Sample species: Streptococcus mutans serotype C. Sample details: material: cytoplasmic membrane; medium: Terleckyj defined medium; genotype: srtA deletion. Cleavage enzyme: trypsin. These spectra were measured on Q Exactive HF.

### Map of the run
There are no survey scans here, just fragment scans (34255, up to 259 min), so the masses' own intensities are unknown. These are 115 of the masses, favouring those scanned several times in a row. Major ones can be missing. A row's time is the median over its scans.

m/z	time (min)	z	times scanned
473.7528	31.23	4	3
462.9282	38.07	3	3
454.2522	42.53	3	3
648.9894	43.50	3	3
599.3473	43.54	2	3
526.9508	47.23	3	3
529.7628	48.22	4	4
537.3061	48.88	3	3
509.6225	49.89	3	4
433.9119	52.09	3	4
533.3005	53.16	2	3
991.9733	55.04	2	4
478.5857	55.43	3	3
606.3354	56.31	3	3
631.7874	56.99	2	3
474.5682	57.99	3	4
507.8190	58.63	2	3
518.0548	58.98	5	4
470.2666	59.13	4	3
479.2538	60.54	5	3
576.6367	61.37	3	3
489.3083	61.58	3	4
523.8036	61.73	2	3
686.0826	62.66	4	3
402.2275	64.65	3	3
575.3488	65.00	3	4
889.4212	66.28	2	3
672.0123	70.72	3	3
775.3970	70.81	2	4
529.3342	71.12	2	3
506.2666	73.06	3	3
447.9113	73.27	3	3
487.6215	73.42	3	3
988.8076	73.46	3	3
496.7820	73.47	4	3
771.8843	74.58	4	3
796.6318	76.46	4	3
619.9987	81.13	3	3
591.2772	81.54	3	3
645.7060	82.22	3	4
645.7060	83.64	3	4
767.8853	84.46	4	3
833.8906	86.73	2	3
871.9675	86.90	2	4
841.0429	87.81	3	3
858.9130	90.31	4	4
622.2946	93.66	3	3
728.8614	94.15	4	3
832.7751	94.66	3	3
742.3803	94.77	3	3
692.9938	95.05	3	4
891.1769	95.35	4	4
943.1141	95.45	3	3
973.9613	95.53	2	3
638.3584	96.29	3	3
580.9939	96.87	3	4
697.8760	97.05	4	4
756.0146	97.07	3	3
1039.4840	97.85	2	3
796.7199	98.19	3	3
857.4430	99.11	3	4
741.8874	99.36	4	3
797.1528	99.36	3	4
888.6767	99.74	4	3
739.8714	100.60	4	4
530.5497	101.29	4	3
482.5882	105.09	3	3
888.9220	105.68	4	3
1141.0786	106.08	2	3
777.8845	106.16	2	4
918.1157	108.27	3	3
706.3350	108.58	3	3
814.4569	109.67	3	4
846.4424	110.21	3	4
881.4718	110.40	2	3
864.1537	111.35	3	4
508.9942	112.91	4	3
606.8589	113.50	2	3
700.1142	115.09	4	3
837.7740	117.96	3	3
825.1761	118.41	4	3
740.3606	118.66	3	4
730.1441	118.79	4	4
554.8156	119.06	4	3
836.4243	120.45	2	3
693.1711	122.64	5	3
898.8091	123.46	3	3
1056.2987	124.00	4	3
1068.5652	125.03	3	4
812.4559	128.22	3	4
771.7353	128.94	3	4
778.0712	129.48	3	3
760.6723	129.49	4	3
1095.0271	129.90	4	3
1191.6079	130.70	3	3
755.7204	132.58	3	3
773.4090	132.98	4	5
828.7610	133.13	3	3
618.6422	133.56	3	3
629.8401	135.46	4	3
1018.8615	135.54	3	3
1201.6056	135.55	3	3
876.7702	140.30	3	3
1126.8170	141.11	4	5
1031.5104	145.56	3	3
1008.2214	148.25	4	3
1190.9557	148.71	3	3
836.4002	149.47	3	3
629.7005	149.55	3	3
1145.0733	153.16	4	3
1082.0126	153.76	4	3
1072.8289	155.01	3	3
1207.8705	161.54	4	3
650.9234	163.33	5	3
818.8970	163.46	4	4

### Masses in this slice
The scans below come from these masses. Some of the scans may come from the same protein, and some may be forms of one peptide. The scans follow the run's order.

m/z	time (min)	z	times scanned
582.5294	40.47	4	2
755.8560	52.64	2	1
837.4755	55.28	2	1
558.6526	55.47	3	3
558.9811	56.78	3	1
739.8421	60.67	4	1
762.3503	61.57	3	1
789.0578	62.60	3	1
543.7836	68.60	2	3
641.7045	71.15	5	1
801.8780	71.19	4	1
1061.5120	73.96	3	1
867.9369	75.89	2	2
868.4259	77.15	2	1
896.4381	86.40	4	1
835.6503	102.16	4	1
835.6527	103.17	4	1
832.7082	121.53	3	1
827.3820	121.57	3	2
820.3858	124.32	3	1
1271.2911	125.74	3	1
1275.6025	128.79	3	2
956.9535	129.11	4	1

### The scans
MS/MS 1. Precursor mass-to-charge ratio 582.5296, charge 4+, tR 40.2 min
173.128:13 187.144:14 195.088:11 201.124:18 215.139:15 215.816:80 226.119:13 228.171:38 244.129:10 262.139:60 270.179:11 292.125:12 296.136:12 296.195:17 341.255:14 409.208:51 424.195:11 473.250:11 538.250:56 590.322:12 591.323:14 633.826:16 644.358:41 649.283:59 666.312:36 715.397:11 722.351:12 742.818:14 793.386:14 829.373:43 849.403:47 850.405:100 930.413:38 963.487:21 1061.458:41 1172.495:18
What it could be: {"VKLTSDAQTGHQMTYQEFDK": 0.99}
Source protein: Levansucrase (ftf, P11701)
Fragment ions:
187.144,internal LT-CO
195.088,internal GH
215.139,internal LT
228.171,b2
244.129,y2-H2O
262.139,y2
296.136,internal TGH
341.255,b3
409.208,y3
424.195,internal QTGH
538.250,y4
633.826,b12++
644.358,b6
649.283,y5-NH3
666.312,y5
715.397,b7
742.818,y12++
829.373,y6
930.413,y7
1061.458,y8
1172.495,y9-NH3

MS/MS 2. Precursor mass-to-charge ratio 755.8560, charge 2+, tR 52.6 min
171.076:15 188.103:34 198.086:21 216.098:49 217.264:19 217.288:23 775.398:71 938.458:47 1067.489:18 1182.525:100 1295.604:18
What it could be: {"NTIDEYGLTEQ[Deamidated]AR": 0.80}
Source protein: Levansucrase (ftf, P11701), if the peptide is right
Fragment ions:
188.103,a2
198.086,b2-H2O
216.098,b2
775.398,y7
938.458,y8
1067.489,y9
1182.525,y10
1295.604,y11

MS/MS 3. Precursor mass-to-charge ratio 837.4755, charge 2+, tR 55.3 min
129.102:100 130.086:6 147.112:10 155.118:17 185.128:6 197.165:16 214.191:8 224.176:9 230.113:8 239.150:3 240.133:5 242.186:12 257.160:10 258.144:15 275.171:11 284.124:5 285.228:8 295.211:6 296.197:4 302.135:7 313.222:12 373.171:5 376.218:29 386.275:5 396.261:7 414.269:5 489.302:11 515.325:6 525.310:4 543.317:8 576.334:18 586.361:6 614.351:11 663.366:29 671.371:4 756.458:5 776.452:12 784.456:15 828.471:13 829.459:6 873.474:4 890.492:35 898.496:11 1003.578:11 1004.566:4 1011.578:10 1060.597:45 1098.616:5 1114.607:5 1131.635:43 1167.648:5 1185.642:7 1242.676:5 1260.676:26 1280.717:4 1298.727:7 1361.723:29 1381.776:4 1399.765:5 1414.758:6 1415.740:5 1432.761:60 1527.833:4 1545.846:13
What it could be: {"KIATEAGINLSSLTQK": 0.99}
Source protein: Levansucrase (ftf, P11701)
Fragment ions:
129.102,y1-H2O
130.086,y1-NH3
147.112,y1
185.128,internal IA
214.191,a2
224.176,b2-H2O
230.113,internal TQ
242.186,b2
257.160,y2-H2O
258.144,y2-NH3
275.171,y2
284.124,internal ATE-H2O
285.228,a3
295.211,b3-H2O
296.197,b3-NH3
302.135,internal ATE
313.222,b3
373.171,internal ATEA
376.218,y3
386.275,a4
396.261,b4-H2O
414.269,b4
489.302,y4
543.317,b5
576.334,y5
614.351,b6
663.366,y6
671.371,b7
756.458,a8
776.452,y7
784.456,b8
828.471,precursor-H2O++
873.474,y8-NH3
890.492,y8
898.496,b9
1003.578,y9
1011.578,b10
1060.597,y10
1098.616,b11
1114.607,y11-NH3
1131.635,y11
1185.642,b12
1242.676,y12-H2O
1260.676,y12
1280.717,b13-H2O
1298.727,b13
1361.723,y13
1381.776,b14-H2O
1399.765,b14
1414.758,y14-H2O
1415.740,y14-NH3
1432.761,y14
1527.833,b15
1545.846,y15

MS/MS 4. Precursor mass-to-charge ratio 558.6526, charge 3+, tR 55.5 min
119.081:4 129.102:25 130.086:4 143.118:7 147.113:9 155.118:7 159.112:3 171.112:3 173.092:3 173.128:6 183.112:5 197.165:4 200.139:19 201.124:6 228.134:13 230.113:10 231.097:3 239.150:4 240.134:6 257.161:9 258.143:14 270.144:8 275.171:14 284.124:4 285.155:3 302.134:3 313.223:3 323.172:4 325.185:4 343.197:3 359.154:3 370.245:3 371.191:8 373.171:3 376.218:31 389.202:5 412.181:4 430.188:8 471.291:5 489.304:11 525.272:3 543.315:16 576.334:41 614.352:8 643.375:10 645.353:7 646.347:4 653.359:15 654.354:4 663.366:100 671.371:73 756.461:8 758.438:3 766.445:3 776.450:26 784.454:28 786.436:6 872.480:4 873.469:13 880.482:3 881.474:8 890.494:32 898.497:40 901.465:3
The same neutral mass as scan 3, in a different charge state and at about the same time. Shared peaks include scan 3's y1, y2, y3, y4, y5, y6, y7 and y8.
What it could be: {"KIATEAGINLSSLTQK": 0.98}
Source protein: Levansucrase (ftf, P11701)
Fragment ions:
129.102,y1-H2O
130.086,y1-NH3
143.118,internal GI-CO
147.113,y1
171.112,internal GI
173.092,internal AT
173.128,internal LS-CO
183.112,internal LS-H2O
200.139,internal IN-CO
201.124,internal LS
228.134,internal IN
230.113,internal TQ
231.097,internal TE
257.161,y2-H2O
258.143,y2-NH3
275.171,y2
284.124,internal ATE-H2O
285.155,internal GIN
302.134,internal ATE
313.223,b3
325.185,internal LTQ-H2O
343.197,internal LTQ
359.154,internal TEAG
371.191,internal EAGI
373.171,internal ATEA
376.218,y3
389.202,internal SSLT
471.291,y4-H2O
489.304,y4
543.315,b5
576.334,y5
614.352,b6
643.375,a7
645.353,y6-H2O
653.359,b7-H2O
663.366,y6
671.371,b7
756.461,a8
758.438,y7-H2O
766.445,b8-H2O
776.450,y7
784.454,b8
872.480,y8-H2O
873.469,y8-NH3
880.482,b9-H2O
881.474,b9-NH3
890.494,y8
898.497,b9

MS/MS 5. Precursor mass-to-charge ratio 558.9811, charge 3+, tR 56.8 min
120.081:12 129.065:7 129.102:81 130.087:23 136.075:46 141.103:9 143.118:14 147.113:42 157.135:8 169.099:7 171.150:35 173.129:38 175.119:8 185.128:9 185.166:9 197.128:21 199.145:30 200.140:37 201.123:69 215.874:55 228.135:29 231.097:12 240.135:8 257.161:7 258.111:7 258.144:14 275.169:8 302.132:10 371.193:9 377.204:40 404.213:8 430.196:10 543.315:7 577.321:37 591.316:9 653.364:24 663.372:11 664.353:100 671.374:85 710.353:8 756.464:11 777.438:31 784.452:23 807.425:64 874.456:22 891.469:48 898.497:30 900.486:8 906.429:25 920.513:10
Against scan 3, this peptide measures about 0.99 Da heavier. Shared peaks include scan 3's b5, b7, b8, b9 and y1. Moved by the same mass: scan 3's y3 to 377.204, y5 to 577.321, y6 to 664.353, y7 to 777.438, y8 to 891.469.
What it could be: {"KIATEAGINLSSLTQ[Deamidated]K": 0.85}
Source protein: Levansucrase (ftf, P11701)
Fragment ions:
129.065,internal AG
129.102,y1-H2O
130.087,y1-NH3
147.113,y1
157.135,internal IA-CO
173.129,internal LS-CO
185.128,internal IA
200.140,internal IN-CO
201.123,internal LS
228.135,internal IN
231.097,internal TE
258.111,internal EAG
258.144,y2-H2O
371.193,internal EAGI
377.204,y3
543.315,b5
577.321,y5
653.364,b7-H2O
664.353,y6
671.374,b7
756.464,a8
777.438,y7
784.452,b8
874.456,y8-NH3
891.469,y8
898.497,b9

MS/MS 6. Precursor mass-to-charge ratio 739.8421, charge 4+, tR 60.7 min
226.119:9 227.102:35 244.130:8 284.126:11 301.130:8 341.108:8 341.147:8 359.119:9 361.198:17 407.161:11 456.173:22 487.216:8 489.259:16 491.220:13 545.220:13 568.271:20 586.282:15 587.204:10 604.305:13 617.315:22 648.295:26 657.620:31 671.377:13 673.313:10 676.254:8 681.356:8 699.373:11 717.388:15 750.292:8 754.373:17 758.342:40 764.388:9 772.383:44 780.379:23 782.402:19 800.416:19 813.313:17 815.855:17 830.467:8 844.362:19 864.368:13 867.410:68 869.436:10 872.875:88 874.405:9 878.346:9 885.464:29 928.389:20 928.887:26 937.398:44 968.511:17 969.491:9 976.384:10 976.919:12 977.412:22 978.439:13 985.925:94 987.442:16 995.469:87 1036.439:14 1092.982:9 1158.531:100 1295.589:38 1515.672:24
What it could be: {"SVENDKVLTPEGGDGYHYQSYQQWR": 0.99}
Source protein: Levansucrase (ftf, P11701)
Fragment ions:
227.102,internal PE
244.130,internal DK
284.126,internal PEG
301.130,internal YH
341.108,internal END-H2O
341.147,internal PEGG
359.119,internal END
361.198,y2
456.173,internal PEGGD
487.216,internal ENDK
489.259,y3
545.220,b5
617.315,y4
648.295,y9++
657.620,y16+++
673.313,b6
754.373,b7-H2O
758.342,y11++
772.383,b7
780.379,y5
815.855,y12++
844.362,y13++
864.368,y14-NH3++
867.410,y6
872.875,y14++
885.464,b8
928.389,y15-H2O++
928.887,y15-NH3++
937.398,y15++
968.511,b9-H2O
969.491,b9-NH3
976.919,y16-H2O++
977.412,y16-NH3++
978.439,y7-NH3
985.925,y16++
995.469,y7
1036.439,y17++
1092.982,y18++
1158.531,y8
1295.589,y9
1515.672,y11

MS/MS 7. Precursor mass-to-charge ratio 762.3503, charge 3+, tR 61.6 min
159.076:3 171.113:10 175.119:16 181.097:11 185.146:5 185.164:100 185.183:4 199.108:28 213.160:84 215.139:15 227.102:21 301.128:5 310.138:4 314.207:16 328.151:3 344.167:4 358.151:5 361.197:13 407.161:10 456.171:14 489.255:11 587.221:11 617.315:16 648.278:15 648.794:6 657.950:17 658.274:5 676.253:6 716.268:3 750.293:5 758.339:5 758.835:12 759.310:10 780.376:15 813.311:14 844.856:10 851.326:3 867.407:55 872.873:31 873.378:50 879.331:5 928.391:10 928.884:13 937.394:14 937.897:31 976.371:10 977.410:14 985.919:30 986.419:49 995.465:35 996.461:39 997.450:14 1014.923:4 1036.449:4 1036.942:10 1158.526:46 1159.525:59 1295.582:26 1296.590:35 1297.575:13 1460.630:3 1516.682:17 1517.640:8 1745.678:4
Compared with scan 6, the neutral mass is about 671.31 Da lighter. Shared peaks include scan 6's y2, y3, y4, y5 and y6.
What it could be: {"VLTPEGGDGYHYQ[Deamidated]SYQQWR": 0.98}
Source protein: Levansucrase (ftf, P11701)
Fragment ions:
171.113,internal TP-CO
175.119,y1
181.097,internal TP-H2O
185.164,a2
199.108,internal TP
213.160,b2
215.139,internal LT
227.102,internal PE
301.128,internal YH
310.138,internal TPE-H2O
314.207,b3
328.151,internal TPE
344.167,y2-NH3
358.151,internal GYH
361.197,y2
456.171,internal PEGGD
489.255,y3
617.315,y4
648.794,y9++
657.950,y16+++
758.835,y11++
780.376,y5
844.856,y13++
867.407,y6
873.378,y14++
928.884,y15-H2O++
937.897,y15++
977.410,y16-H2O++
986.419,y16++
996.461,y7
1036.942,y17++
1159.525,y8
1296.590,y9
1516.682,y11

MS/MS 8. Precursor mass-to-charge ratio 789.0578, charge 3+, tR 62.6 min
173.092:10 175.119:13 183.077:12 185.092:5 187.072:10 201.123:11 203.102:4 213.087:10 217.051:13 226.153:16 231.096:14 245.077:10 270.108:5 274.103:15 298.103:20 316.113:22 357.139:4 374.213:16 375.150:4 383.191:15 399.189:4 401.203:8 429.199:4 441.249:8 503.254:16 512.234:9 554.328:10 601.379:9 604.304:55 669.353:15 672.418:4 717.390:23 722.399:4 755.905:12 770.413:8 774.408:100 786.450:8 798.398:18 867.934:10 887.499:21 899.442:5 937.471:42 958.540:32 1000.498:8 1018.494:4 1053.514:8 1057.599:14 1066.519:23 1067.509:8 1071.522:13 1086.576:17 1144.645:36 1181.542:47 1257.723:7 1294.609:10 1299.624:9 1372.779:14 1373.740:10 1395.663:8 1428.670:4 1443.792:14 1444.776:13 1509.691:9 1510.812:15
What it could be: {"EADITTPKNTIDEYGLTEQAR": 0.99}
Source protein: Levansucrase (ftf, P11701)
Fragment ions:
173.092,a2
175.119,y1
183.077,b2-H2O
185.092,internal TT-H2O
187.072,internal AD
203.102,internal TT
213.087,internal TE-H2O
226.153,internal PK
231.096,internal TE
245.077,internal DE
298.103,b3-H2O
316.113,b3
374.213,y3
401.203,a4
429.199,b4
503.254,y4
512.234,b5-H2O
554.328,internal PKNTI
604.304,y5
669.353,internal PKNTID
717.390,y6
774.408,y7
867.934,y15++
937.471,y8
1053.514,b10-H2O
1066.519,y9
1071.522,b10
1181.542,y10
1294.609,y11
1299.624,b12
1395.663,y12
1428.670,b13
1509.691,y13

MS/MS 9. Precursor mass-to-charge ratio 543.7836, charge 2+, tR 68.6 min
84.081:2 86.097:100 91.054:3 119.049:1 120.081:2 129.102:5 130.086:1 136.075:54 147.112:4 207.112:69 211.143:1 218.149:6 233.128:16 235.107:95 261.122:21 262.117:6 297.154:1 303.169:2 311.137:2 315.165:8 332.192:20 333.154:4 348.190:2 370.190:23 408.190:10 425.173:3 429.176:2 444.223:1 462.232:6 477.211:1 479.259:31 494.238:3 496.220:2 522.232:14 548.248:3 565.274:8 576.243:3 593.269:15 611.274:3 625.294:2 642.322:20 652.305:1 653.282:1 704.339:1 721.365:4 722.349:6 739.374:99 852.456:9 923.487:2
What it could be: {"YAIPYFNAK": 0.99}
Source protein: Levansucrase (ftf, P11701)
Fragment ions:
84.081,imm(K-NH3)
86.097,imm(L/I)
120.081,imm(F)
129.102,y1-H2O
130.086,y1-NH3
136.075,imm(Y)
147.112,y1
207.112,a2
211.143,internal IP
218.149,y2
233.128,internal PY-CO
235.107,b2
261.122,internal PY
262.117,internal FN
311.137,internal YF
315.165,y3-NH3
332.192,y3
333.154,internal FNA
348.190,b3
370.190,y6++
408.190,internal PYF
462.232,y4-NH3
479.259,y4
496.220,internal YFNA
522.232,internal PYFN
593.269,internal PYFNA
625.294,y5-NH3
642.322,y5
722.349,y6-NH3
739.374,y6
852.456,y7
923.487,y8

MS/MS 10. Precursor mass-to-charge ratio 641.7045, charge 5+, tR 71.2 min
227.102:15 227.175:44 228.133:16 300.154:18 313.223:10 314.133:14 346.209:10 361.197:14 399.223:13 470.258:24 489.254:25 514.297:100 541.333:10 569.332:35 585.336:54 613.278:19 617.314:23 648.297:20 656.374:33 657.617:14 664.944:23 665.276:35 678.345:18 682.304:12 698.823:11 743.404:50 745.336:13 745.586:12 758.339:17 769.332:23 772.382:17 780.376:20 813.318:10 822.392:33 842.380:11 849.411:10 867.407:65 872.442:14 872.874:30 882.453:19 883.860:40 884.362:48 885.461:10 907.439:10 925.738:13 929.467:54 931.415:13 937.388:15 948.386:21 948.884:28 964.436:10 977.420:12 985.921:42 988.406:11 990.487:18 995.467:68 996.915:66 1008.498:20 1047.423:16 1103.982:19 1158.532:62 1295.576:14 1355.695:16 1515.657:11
Against scan 6, the neutral mass is about 248.15 Da heavier. Shared peaks include that scan's y5, y6, y7, y8, y9, y9++, y11 and y11++.
What it could be: {"ILSVENDKVLTPEGGDGYHYQSYQQWR + a sodium ion in place of a proton (+21.982 Da) (site open)": 0.90}
Source protein: Levansucrase (ftf, P11701)
Fragment ions:
227.102,internal PE
227.175,b2
361.197,y2
489.254,y3
617.314,y4
648.297,y9++
664.944,y16+++
665.276,y16+++ isotope
758.339,y11++
780.376,y5
867.407,y6
882.453,b8-NH3
883.860,y14++
884.362,y14++ isotope
931.415,y23+++
948.386,y15++
948.884,y15++ isotope
964.436,y24+++
988.406,y16-NH3++
995.467,y7
996.915,y16++
1047.423,y17++
1103.982,y18++
1158.532,y8
1295.576,y9
1515.657,y11

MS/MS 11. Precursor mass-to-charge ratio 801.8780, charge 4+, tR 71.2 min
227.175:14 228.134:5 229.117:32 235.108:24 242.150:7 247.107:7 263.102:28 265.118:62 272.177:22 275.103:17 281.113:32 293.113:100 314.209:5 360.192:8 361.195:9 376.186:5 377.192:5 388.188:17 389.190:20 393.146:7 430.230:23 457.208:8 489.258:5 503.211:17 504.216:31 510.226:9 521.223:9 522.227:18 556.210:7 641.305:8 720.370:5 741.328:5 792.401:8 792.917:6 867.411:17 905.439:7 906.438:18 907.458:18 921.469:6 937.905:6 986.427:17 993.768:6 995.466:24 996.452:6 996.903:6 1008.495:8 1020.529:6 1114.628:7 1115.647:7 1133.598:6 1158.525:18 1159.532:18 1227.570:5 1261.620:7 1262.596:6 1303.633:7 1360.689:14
What it could be: {"ILSVENDKVLTPEGGDGYHYQSYQQWR with a sodium ion in place of a proton (+21.982 Da); the site is not settled": 0.40}
Source protein: Levansucrase (ftf, P11701), if the peptide is right
Fragment ions:
227.175,b2
314.209,b3
361.195,y2
489.258,y3
867.411,y6
921.469,b8
995.466,y7
1020.529,b9
1133.598,b10
1158.525,y8
1159.532,y8 isotope

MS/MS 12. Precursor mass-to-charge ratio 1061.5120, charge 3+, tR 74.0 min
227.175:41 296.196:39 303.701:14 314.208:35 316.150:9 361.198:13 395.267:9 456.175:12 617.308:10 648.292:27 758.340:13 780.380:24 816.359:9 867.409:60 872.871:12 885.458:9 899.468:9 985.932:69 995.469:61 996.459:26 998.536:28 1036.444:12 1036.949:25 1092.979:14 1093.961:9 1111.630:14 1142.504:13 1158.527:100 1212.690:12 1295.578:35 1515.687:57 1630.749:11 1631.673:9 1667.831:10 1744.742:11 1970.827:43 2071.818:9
Against scan 10, the neutral mass is about 21.97 Da lighter. Recurring here: that scan's y5, y6, y7, y8, y9, y9++, y11 and y11++. Moved by the same mass, divided by the ion's charge: that scan's y14++ to 872.871, y16++ to 985.932, y17++ to 1036.444, y18++ to 1092.979.
What it could be: {"ILSVENDKVLTPEGGDGYHYQSYQQWR": 0.99}
Source protein: Levansucrase (ftf, P11701)
Fragment ions:
227.175,b2
296.196,b3-H2O
314.208,b3
316.150,internal SVE
361.198,y2
395.267,b4-H2O
617.308,y4
648.292,y9++
758.340,y11++
780.380,y5
867.409,y6
872.871,y14++
899.468,b8
985.932,y16++
995.469,y7
998.536,b9
1036.444,y17++
1036.949,y17++ isotope
1092.979,y18++
1111.630,b10
1142.504,y19++
1158.527,y8
1212.690,b11
1295.578,y9
1515.687,y11
1667.831,b16
1744.742,y14
1970.827,y16

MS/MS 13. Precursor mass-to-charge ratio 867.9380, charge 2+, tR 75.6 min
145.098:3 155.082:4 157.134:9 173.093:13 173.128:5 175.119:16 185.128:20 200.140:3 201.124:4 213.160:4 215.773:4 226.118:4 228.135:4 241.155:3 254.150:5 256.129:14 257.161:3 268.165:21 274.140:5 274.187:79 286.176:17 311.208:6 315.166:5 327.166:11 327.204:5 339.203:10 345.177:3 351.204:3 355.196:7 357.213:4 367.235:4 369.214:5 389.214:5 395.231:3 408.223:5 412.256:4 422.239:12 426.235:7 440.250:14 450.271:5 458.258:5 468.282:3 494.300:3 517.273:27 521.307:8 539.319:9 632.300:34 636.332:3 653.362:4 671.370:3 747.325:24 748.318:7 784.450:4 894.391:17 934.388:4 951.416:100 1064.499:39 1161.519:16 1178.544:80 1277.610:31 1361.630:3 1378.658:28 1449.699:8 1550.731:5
What it could be: {"LATATVNLGFDDQDVR": 0.99}
Source protein: Levansucrase (ftf, P11701)
Fragment ions:
145.098,internal AT-CO
155.082,internal AT-H2O
157.134,a2
173.093,internal AT
173.128,internal TV-CO
175.119,y1
185.128,b2
200.140,internal NL-CO
201.124,internal TV
228.135,internal NL
256.129,internal TAT-H2O
257.161,y2-NH3
268.165,b3-H2O
274.140,internal TAT
274.187,y2
286.176,b3
315.166,internal TVN
327.204,internal VNL
339.203,b4-H2O
345.177,internal ATAT
357.213,b4
389.214,y3
440.250,b5-H2O
458.258,b5
517.273,y4
539.319,b6-H2O
632.300,y5
653.362,b7-H2O
671.370,b7
747.325,y6
784.450,b8
894.391,y7
934.388,y8-NH3
951.416,y8
1064.499,y9
1161.519,y10-NH3
1178.544,y10
1277.610,y11
1361.630,y12-NH3
1378.658,y12
1449.699,y13
1550.731,y14

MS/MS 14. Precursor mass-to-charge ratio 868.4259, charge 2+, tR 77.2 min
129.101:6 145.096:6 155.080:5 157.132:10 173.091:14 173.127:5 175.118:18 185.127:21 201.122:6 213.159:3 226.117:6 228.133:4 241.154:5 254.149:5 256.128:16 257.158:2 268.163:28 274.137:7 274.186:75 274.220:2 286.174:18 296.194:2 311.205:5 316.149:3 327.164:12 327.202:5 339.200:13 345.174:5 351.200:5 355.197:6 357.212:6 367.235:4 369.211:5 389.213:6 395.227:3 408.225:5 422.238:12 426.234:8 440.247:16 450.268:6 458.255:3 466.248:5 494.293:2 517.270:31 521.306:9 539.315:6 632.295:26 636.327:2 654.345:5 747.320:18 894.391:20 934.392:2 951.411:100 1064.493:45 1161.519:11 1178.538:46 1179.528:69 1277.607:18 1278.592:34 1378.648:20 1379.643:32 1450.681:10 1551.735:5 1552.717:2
Relative to scan 13, this peptide measures about 0.98 Da heavier. The peaks in common include that scan's y2, y3, y4, y5, y6, y7, y8 and y9. Moved by the same mass: scan 13's y10 to 1179.528, y11 to 1278.592, y12 to 1379.643, y13 to 1450.681, y14 to 1551.735.
What it could be: {"LATATVN[Deamidated]LGFDDQDVR": 0.98}
Source protein: Levansucrase (ftf, P11701)
Fragment ions:
145.096,internal AT-CO
155.080,internal AT-H2O
157.132,a2
173.091,internal AT
173.127,internal TV-CO
175.118,y1
185.127,b2
201.122,internal TV
256.128,internal TAT-H2O
257.158,y2-NH3
268.163,b3-H2O
274.137,internal TAT
274.186,y2
286.174,b3
316.149,internal TVN[Deamidated]
339.200,b4-H2O
345.174,internal ATAT
357.212,b4
389.213,y3
440.247,b5-H2O
458.255,b5
517.270,y4
539.315,b6-H2O
632.295,y5
654.345,b7-H2O
747.320,y6
894.391,y7
934.392,y8-NH3
951.411,y8
1064.493,y9
1161.519,y10-H2O
1179.528,y10
1278.592,y11
1379.643,y12
1450.681,y13
1551.735,y14

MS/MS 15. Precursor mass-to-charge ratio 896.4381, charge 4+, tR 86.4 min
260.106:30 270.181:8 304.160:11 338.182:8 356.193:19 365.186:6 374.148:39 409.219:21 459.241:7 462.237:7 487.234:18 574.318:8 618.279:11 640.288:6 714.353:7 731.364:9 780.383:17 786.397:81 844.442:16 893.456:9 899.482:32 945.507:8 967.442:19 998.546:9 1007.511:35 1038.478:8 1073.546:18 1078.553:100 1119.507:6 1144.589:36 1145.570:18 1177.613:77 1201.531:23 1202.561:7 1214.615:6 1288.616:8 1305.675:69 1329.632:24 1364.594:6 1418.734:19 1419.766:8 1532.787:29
What it could be: {"VKLTSDAQTGHQM[Oxidation]TYQEFDKIAQTLIAQDER isolated at M+1": 0.15, "VKLTSDAQ[Deamidated]TGHQM[Oxidation]TYQEFDKIAQTLIAQDER": 0.15, "VKLTSDAQTGHQ[Deamidated]M[Oxidation]TYQEFDKIAQTLIAQDER": 0.15, "VKLTSDAQTGHQM[Oxidation]TYQ[Deamidated]EFDKIAQTLIAQDER": 0.15}
Either deamidation, or the instrument picked a heavier isotope.
Source protein: Levansucrase (ftf, P11701), if the peptide is right
Fragment ions, taking the likeliest candidate:
304.160,y2
618.279,y5
731.364,y6
844.442,y7
945.507,y8
1073.546,y9
1144.589,y10

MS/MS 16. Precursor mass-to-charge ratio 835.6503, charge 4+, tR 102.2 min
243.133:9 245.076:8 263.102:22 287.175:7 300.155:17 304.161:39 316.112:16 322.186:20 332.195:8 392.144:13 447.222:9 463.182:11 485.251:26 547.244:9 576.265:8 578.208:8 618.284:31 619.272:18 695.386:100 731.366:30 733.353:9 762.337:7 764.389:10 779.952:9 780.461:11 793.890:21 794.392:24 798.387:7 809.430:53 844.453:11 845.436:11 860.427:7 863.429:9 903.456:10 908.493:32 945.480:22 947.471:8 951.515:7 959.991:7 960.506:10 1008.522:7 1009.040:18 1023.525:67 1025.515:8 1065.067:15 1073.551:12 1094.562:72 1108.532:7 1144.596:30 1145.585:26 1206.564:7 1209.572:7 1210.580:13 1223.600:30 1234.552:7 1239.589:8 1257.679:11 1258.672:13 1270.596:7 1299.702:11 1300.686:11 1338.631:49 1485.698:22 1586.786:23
What it could be: {"LTSDAQTGHQMTYQEFDKIAQTLIAQDER isolated at M+1": 0.30, "LTSDAQ[Deamidated]TGHQMTYQEFDKIAQTLIAQDER": 0.20, "LTSDAQTGHQ[Deamidated]MTYQEFDKIAQTLIAQDER": 0.20, "LTSDAQTGHQMTYQ[Deamidated]EFDKIAQTLIAQDER": 0.15}
Source protein: Levansucrase (ftf, P11701)
Fragment ions, taking the likeliest candidate:
304.161,y2
547.244,y4
618.284,y5
731.366,y6
844.453,y7
1025.515,y17-H2O++
1073.551,y9
1144.596,y10
1257.679,y11
1258.672,y11 isotope

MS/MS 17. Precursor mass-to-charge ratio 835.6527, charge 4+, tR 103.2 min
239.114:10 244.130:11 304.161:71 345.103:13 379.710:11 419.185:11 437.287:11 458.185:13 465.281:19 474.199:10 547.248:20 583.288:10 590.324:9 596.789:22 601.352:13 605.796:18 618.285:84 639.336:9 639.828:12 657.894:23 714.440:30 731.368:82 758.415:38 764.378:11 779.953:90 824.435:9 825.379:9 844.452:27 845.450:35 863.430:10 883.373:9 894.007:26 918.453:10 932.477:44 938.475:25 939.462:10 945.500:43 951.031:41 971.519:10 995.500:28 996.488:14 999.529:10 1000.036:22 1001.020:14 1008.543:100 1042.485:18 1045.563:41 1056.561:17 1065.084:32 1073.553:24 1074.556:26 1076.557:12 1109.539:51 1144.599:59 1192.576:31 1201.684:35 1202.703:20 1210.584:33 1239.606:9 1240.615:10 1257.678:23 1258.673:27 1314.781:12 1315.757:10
What it could be: {"LTSDAQTGHQMTYQEFDKIAQTLIAQDER isolated at M+1": 0.70, "LTSDAQ[Deamidated]TGHQMTYQEFDKIAQTLIAQDER": 0.05, "LTSDAQTGHQ[Deamidated]MTYQEFDKIAQTLIAQDER": 0.05, "LTSDAQTGHQMTYQ[Deamidated]EFDKIAQTLIAQDER": 0.05}
Source protein: Levansucrase (ftf, P11701)
Fragment ions, taking the likeliest candidate:
304.161,y2
419.185,y3
547.248,y4
618.285,y5
731.368,y6
824.435,y14++
844.452,y7
845.450,y7 isotope
945.500,y8
1073.553,y9
1074.556,y9 isotope
1144.599,y10
1257.678,y11
1258.673,y11 isotope

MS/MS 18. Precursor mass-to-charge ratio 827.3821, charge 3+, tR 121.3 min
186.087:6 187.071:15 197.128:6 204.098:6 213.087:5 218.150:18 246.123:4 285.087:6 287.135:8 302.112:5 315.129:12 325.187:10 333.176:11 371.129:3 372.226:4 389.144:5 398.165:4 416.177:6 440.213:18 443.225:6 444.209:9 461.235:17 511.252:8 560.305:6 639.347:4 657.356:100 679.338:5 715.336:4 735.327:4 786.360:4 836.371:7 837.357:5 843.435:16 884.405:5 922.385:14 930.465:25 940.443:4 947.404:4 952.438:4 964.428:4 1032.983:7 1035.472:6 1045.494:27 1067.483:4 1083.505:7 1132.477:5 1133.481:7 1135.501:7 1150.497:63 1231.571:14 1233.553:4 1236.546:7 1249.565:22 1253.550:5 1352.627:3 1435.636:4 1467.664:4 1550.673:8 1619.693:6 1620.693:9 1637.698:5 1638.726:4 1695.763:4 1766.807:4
What it could be: unknown

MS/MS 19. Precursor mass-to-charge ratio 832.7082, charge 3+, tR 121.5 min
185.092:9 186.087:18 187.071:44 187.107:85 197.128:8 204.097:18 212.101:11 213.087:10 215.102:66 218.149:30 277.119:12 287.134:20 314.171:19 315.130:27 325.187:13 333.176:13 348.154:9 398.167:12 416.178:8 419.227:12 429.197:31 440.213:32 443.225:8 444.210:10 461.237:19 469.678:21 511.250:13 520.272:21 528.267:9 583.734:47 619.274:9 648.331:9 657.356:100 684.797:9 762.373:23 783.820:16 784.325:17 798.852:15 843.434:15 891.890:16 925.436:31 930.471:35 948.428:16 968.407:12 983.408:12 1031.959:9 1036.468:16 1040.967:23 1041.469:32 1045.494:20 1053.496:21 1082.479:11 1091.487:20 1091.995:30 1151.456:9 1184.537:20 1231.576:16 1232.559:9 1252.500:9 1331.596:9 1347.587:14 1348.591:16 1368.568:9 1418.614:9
What it could be: {"DAQTGQIADLDVWDSWPVQDAK and a potassium ion in place of a proton (+37.956 Da), position not fixed by the fragments": 0.90}
Source protein: Levansucrase (ftf, P11701)
Fragment ions:
187.071,b2
218.149,y2
287.134,a3
315.130,b3
325.187,internal PVQ
333.176,y3
398.167,b4-H2O
416.178,b4
440.213,internal PVQD
443.225,y4-H2O
444.210,y4-NH3
461.237,y4
511.250,internal PVQDA
657.356,y6
798.852,y13++
843.434,y7
891.890,y15++
930.471,y8
948.428,y16++
1031.959,y18-H2O++
1040.967,y18++
1041.469,y18++ isotope
1045.494,y9
1082.479,y19-H2O++
1091.487,y19++
1091.995,y19++ isotope
1231.576,y10

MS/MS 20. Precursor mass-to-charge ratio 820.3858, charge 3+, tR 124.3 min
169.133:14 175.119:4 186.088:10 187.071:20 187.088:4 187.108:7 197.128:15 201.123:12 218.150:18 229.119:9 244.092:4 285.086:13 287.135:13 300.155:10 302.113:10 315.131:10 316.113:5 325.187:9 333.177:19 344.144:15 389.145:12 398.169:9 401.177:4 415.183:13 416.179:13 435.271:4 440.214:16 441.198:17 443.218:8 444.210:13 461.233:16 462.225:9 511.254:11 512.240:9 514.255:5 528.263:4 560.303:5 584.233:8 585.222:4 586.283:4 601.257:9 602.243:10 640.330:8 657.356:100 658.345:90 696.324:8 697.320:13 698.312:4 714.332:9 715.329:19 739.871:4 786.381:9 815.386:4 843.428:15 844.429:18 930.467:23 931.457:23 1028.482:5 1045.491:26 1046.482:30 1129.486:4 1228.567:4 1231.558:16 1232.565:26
Against scan 19, the neutral mass is about 36.97 Da lighter. The peaks in common include scan 19's y2, y3, y4, y6, y7, y8, y9 and y10.
What it could be: {"DAQTGQ[Deamidated]IADLDVWDSWPVQDAK": 0.70, "DAQTGQIADLDVWDSWPVQDAK isolated at M+1": 0.15}
Either deamidation, or the instrument picked a heavier isotope.
Source protein: Levansucrase (ftf, P11701)
Fragment ions, taking the likeliest candidate:
169.133,internal PV-CO
187.071,b2
197.128,internal PV
201.123,y2-NH3
218.150,y2
229.119,internal DL
244.092,internal QD
287.135,a3
300.155,internal GQ[Deamidated]I
302.113,internal WD
315.131,b3
325.187,internal PVQ
333.177,y3
344.144,internal DLD
389.145,internal WDS
398.169,b4-H2O
415.183,internal ADLD
416.179,b4
440.214,internal PVQD
443.218,y4-H2O
444.210,y4-NH3
461.233,y4
511.254,internal PVQDA
560.303,y5
584.233,b6-H2O
585.222,b6-NH3
602.243,b6
640.330,y6-NH3
657.356,y6
697.320,b7-H2O
714.332,y12-H2O++
715.329,b7
843.428,y7
930.467,y8
1028.482,y9-NH3
1045.491,y9
1129.486,b11
1228.567,b12
1231.558,y10

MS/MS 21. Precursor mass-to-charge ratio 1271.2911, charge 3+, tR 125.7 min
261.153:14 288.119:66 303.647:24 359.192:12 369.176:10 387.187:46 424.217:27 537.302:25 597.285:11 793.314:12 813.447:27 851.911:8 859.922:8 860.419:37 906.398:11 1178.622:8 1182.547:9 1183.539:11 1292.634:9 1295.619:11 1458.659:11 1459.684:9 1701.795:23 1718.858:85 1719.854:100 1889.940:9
What it could be: {"TGEVINWNGYQLVVAM[Oxidation]MGIPNTNDN[Deamidated]HIYLLYNK": 0.35, "TGEVINWNGYQLVVAMM[Oxidation]GIPNTNDN[Deamidated]HIYLLYNK": 0.35}
Positional isomers that this scan does not fully resolve.
Source protein: Levansucrase (ftf, P11701), if the peptide is right
Fragment ions, taking the likeliest candidate:
261.153,y2
288.119,b3
359.192,a4
369.176,b4-H2O
387.187,b4
424.217,y3
537.302,y4
597.285,b6-NH3
813.447,y6
851.911,y14-NH3++
860.419,y14++
1178.622,y9
1701.795,y14-H2O
1719.854,y14
1889.940,y16

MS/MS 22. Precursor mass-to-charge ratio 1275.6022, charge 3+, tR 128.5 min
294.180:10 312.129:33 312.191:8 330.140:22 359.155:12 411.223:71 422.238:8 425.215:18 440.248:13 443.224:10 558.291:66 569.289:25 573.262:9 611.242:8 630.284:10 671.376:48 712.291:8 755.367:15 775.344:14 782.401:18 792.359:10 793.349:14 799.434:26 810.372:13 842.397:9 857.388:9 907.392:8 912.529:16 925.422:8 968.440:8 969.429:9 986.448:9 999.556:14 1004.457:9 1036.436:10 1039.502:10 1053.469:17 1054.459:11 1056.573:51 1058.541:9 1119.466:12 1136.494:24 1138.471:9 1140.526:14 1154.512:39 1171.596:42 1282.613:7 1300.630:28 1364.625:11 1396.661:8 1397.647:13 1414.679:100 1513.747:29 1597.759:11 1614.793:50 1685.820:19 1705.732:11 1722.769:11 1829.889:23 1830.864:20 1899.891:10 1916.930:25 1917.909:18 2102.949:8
What it could be: {"NAGSIFGYNETPLTQEWSGSATVNEDGSLQLFYTK": 0.99}
Source protein: Levansucrase (ftf, P11701)
Fragment ions:
294.180,internal TPL-H2O
312.129,b4-H2O
312.191,internal TPL
330.140,b4
359.155,internal TQE
411.223,y3
425.215,b5-H2O
440.248,internal PLTQ
443.224,b5
558.291,y4
569.289,internal PLTQE
573.262,b6-NH3
630.284,b7-NH3
671.376,y5
755.367,internal PLTQEW
782.401,y6-NH3
792.359,b8-H2O
793.349,b8-NH3
799.434,y6
810.372,b8
907.392,b9-NH3
912.529,y7
999.556,y8
1036.436,b10-NH3
1053.469,b10
1056.573,y9
1136.494,b11-H2O
1154.512,b11
1171.596,y10
1282.613,y11-H2O
1300.630,y11
1364.625,b13
1396.661,y12-H2O
1397.647,y12-NH3
1414.679,y12
1513.747,y13
1597.759,y14-NH3
1614.793,y14
1685.820,y15
1722.769,b16
1829.889,y17
1899.891,y18-NH3
1916.930,y18

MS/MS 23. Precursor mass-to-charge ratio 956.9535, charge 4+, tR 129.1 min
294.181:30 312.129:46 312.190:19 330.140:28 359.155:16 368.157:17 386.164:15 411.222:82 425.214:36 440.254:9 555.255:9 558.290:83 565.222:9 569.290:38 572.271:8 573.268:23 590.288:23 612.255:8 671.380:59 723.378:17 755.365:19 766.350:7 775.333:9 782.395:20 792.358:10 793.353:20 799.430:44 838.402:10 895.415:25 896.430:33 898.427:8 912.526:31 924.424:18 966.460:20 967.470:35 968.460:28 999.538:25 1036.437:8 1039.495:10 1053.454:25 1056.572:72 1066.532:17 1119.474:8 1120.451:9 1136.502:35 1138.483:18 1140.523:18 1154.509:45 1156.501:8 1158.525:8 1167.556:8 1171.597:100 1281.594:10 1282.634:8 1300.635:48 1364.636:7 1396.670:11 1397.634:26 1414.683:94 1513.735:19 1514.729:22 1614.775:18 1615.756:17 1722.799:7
The same neutral mass as scan 22, in a different charge state. Recurring here: that scan's y7, y8, y9, y10, y11, y12, y13 and y14.
What it could be: {"NAGSIFGYNETPLTQEWSGSATVNEDGSLQLFYTK": 0.99}
Source protein: Levansucrase (ftf, P11701)
Fragment ions:
294.181,internal TPL-H2O
312.129,b4-H2O
312.190,internal TPL
330.140,b4
359.155,internal TQE
368.157,internal FGY
411.222,y3
425.214,b5-H2O
558.290,y4
569.290,internal PLTQE
572.271,b6-H2O
573.268,b6-NH3
590.288,b6
671.380,y5
755.365,internal PLTQEW
782.395,y6-NH3
792.358,b8-H2O
793.353,b8-NH3
799.430,y6
896.430,y32++++
912.526,y7
924.424,b9
999.538,y8
1036.437,b10-NH3
1053.454,b10
1056.572,y9
1136.502,b11-H2O
1154.509,b11
1171.597,y10
1282.634,y11-H2O
1300.635,y11
1364.636,b13
1396.670,y12-H2O
1397.634,y12-NH3
1414.683,y12
1513.735,y13
1514.729,y13 isotope
1614.775,y14
1722.799,b16

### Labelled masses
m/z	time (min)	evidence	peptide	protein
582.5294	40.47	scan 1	VKLTSDAQTGHQMTYQEFDK	ftf
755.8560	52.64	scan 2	NTIDEYGLTEQ[Deamidated]AR (uncertain)	ftf, if the peptide is right
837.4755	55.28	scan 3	KIATEAGINLSSLTQK	ftf
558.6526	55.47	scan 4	KIATEAGINLSSLTQK	ftf
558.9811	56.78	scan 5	KIATEAGINLSSLTQ[Deamidated]K	ftf
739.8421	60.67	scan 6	SVENDKVLTPEGGDGYHYQSYQQWR	ftf
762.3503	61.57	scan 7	VLTPEGGDGYHYQ[Deamidated]SYQQWR	ftf
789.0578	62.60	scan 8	EADITTPKNTIDEYGLTEQAR	ftf
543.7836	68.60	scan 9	YAIPYFNAK	ftf
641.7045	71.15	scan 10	ILSVENDKVLTPEGGDGYHYQSYQQWR with a sodium ion in place of a proton (+21.982 Da) (unlocalised)	ftf
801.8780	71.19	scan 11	ILSVENDKVLTPEGGDGYHYQSYQQWR + a sodium ion in place of a proton (+21.982 Da) (site open) (only a guess)	ftf, if the peptide is right
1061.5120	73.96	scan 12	ILSVENDKVLTPEGGDGYHYQSYQQWR	ftf
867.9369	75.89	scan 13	LATATVNLGFDDQDVR	ftf
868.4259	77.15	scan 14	LATATVN[Deamidated]LGFDDQDVR	ftf
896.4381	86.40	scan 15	VKLTSDAQTGHQM[Oxidation]TYQEFDKIAQTLIAQDER isolated at M+1 (only a guess)	ftf, if the peptide is right
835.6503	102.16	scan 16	LTSDAQTGHQMTYQEFDKIAQTLIAQDER isolated at M+1 (modification uncertain)	ftf
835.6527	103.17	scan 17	LTSDAQTGHQMTYQEFDKIAQTLIAQDER isolated at M+1 (modification uncertain)	ftf
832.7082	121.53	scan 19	DAQTGQIADLDVWDSWPVQDAK with a potassium ion in place of a proton (+37.956 Da); the site is not settled	ftf
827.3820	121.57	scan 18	not assigned	-
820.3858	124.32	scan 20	DAQTGQ[Deamidated]IADLDVWDSWPVQDAK (uncertain)	ftf
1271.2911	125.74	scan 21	TGEVINWNGYQLVVAM[Oxidation]MGIPNTNDN[Deamidated]HIYLLYNK (only a guess)	ftf, if the peptide is right
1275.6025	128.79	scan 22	NAGSIFGYNETPLTQEWSGSATVNEDGSLQLFYTK	ftf
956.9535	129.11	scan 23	NAGSIFGYNETPLTQEWSGSATVNEDGSLQLFYTK	ftf

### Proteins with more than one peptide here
- Scans 1, 3, 4, 5, 6, 7, 8, 9, 10, 12, 13, 14, 16, 17, 19, 20, 22 and 23: 11 peptides of Levansucrase (ftf, P11701). These scans cover residues 138-174, 182-221, 233-254, 298-332 and 345-387 of its 795 residues. Scans 2, 11, 15 and 21 may belong here too.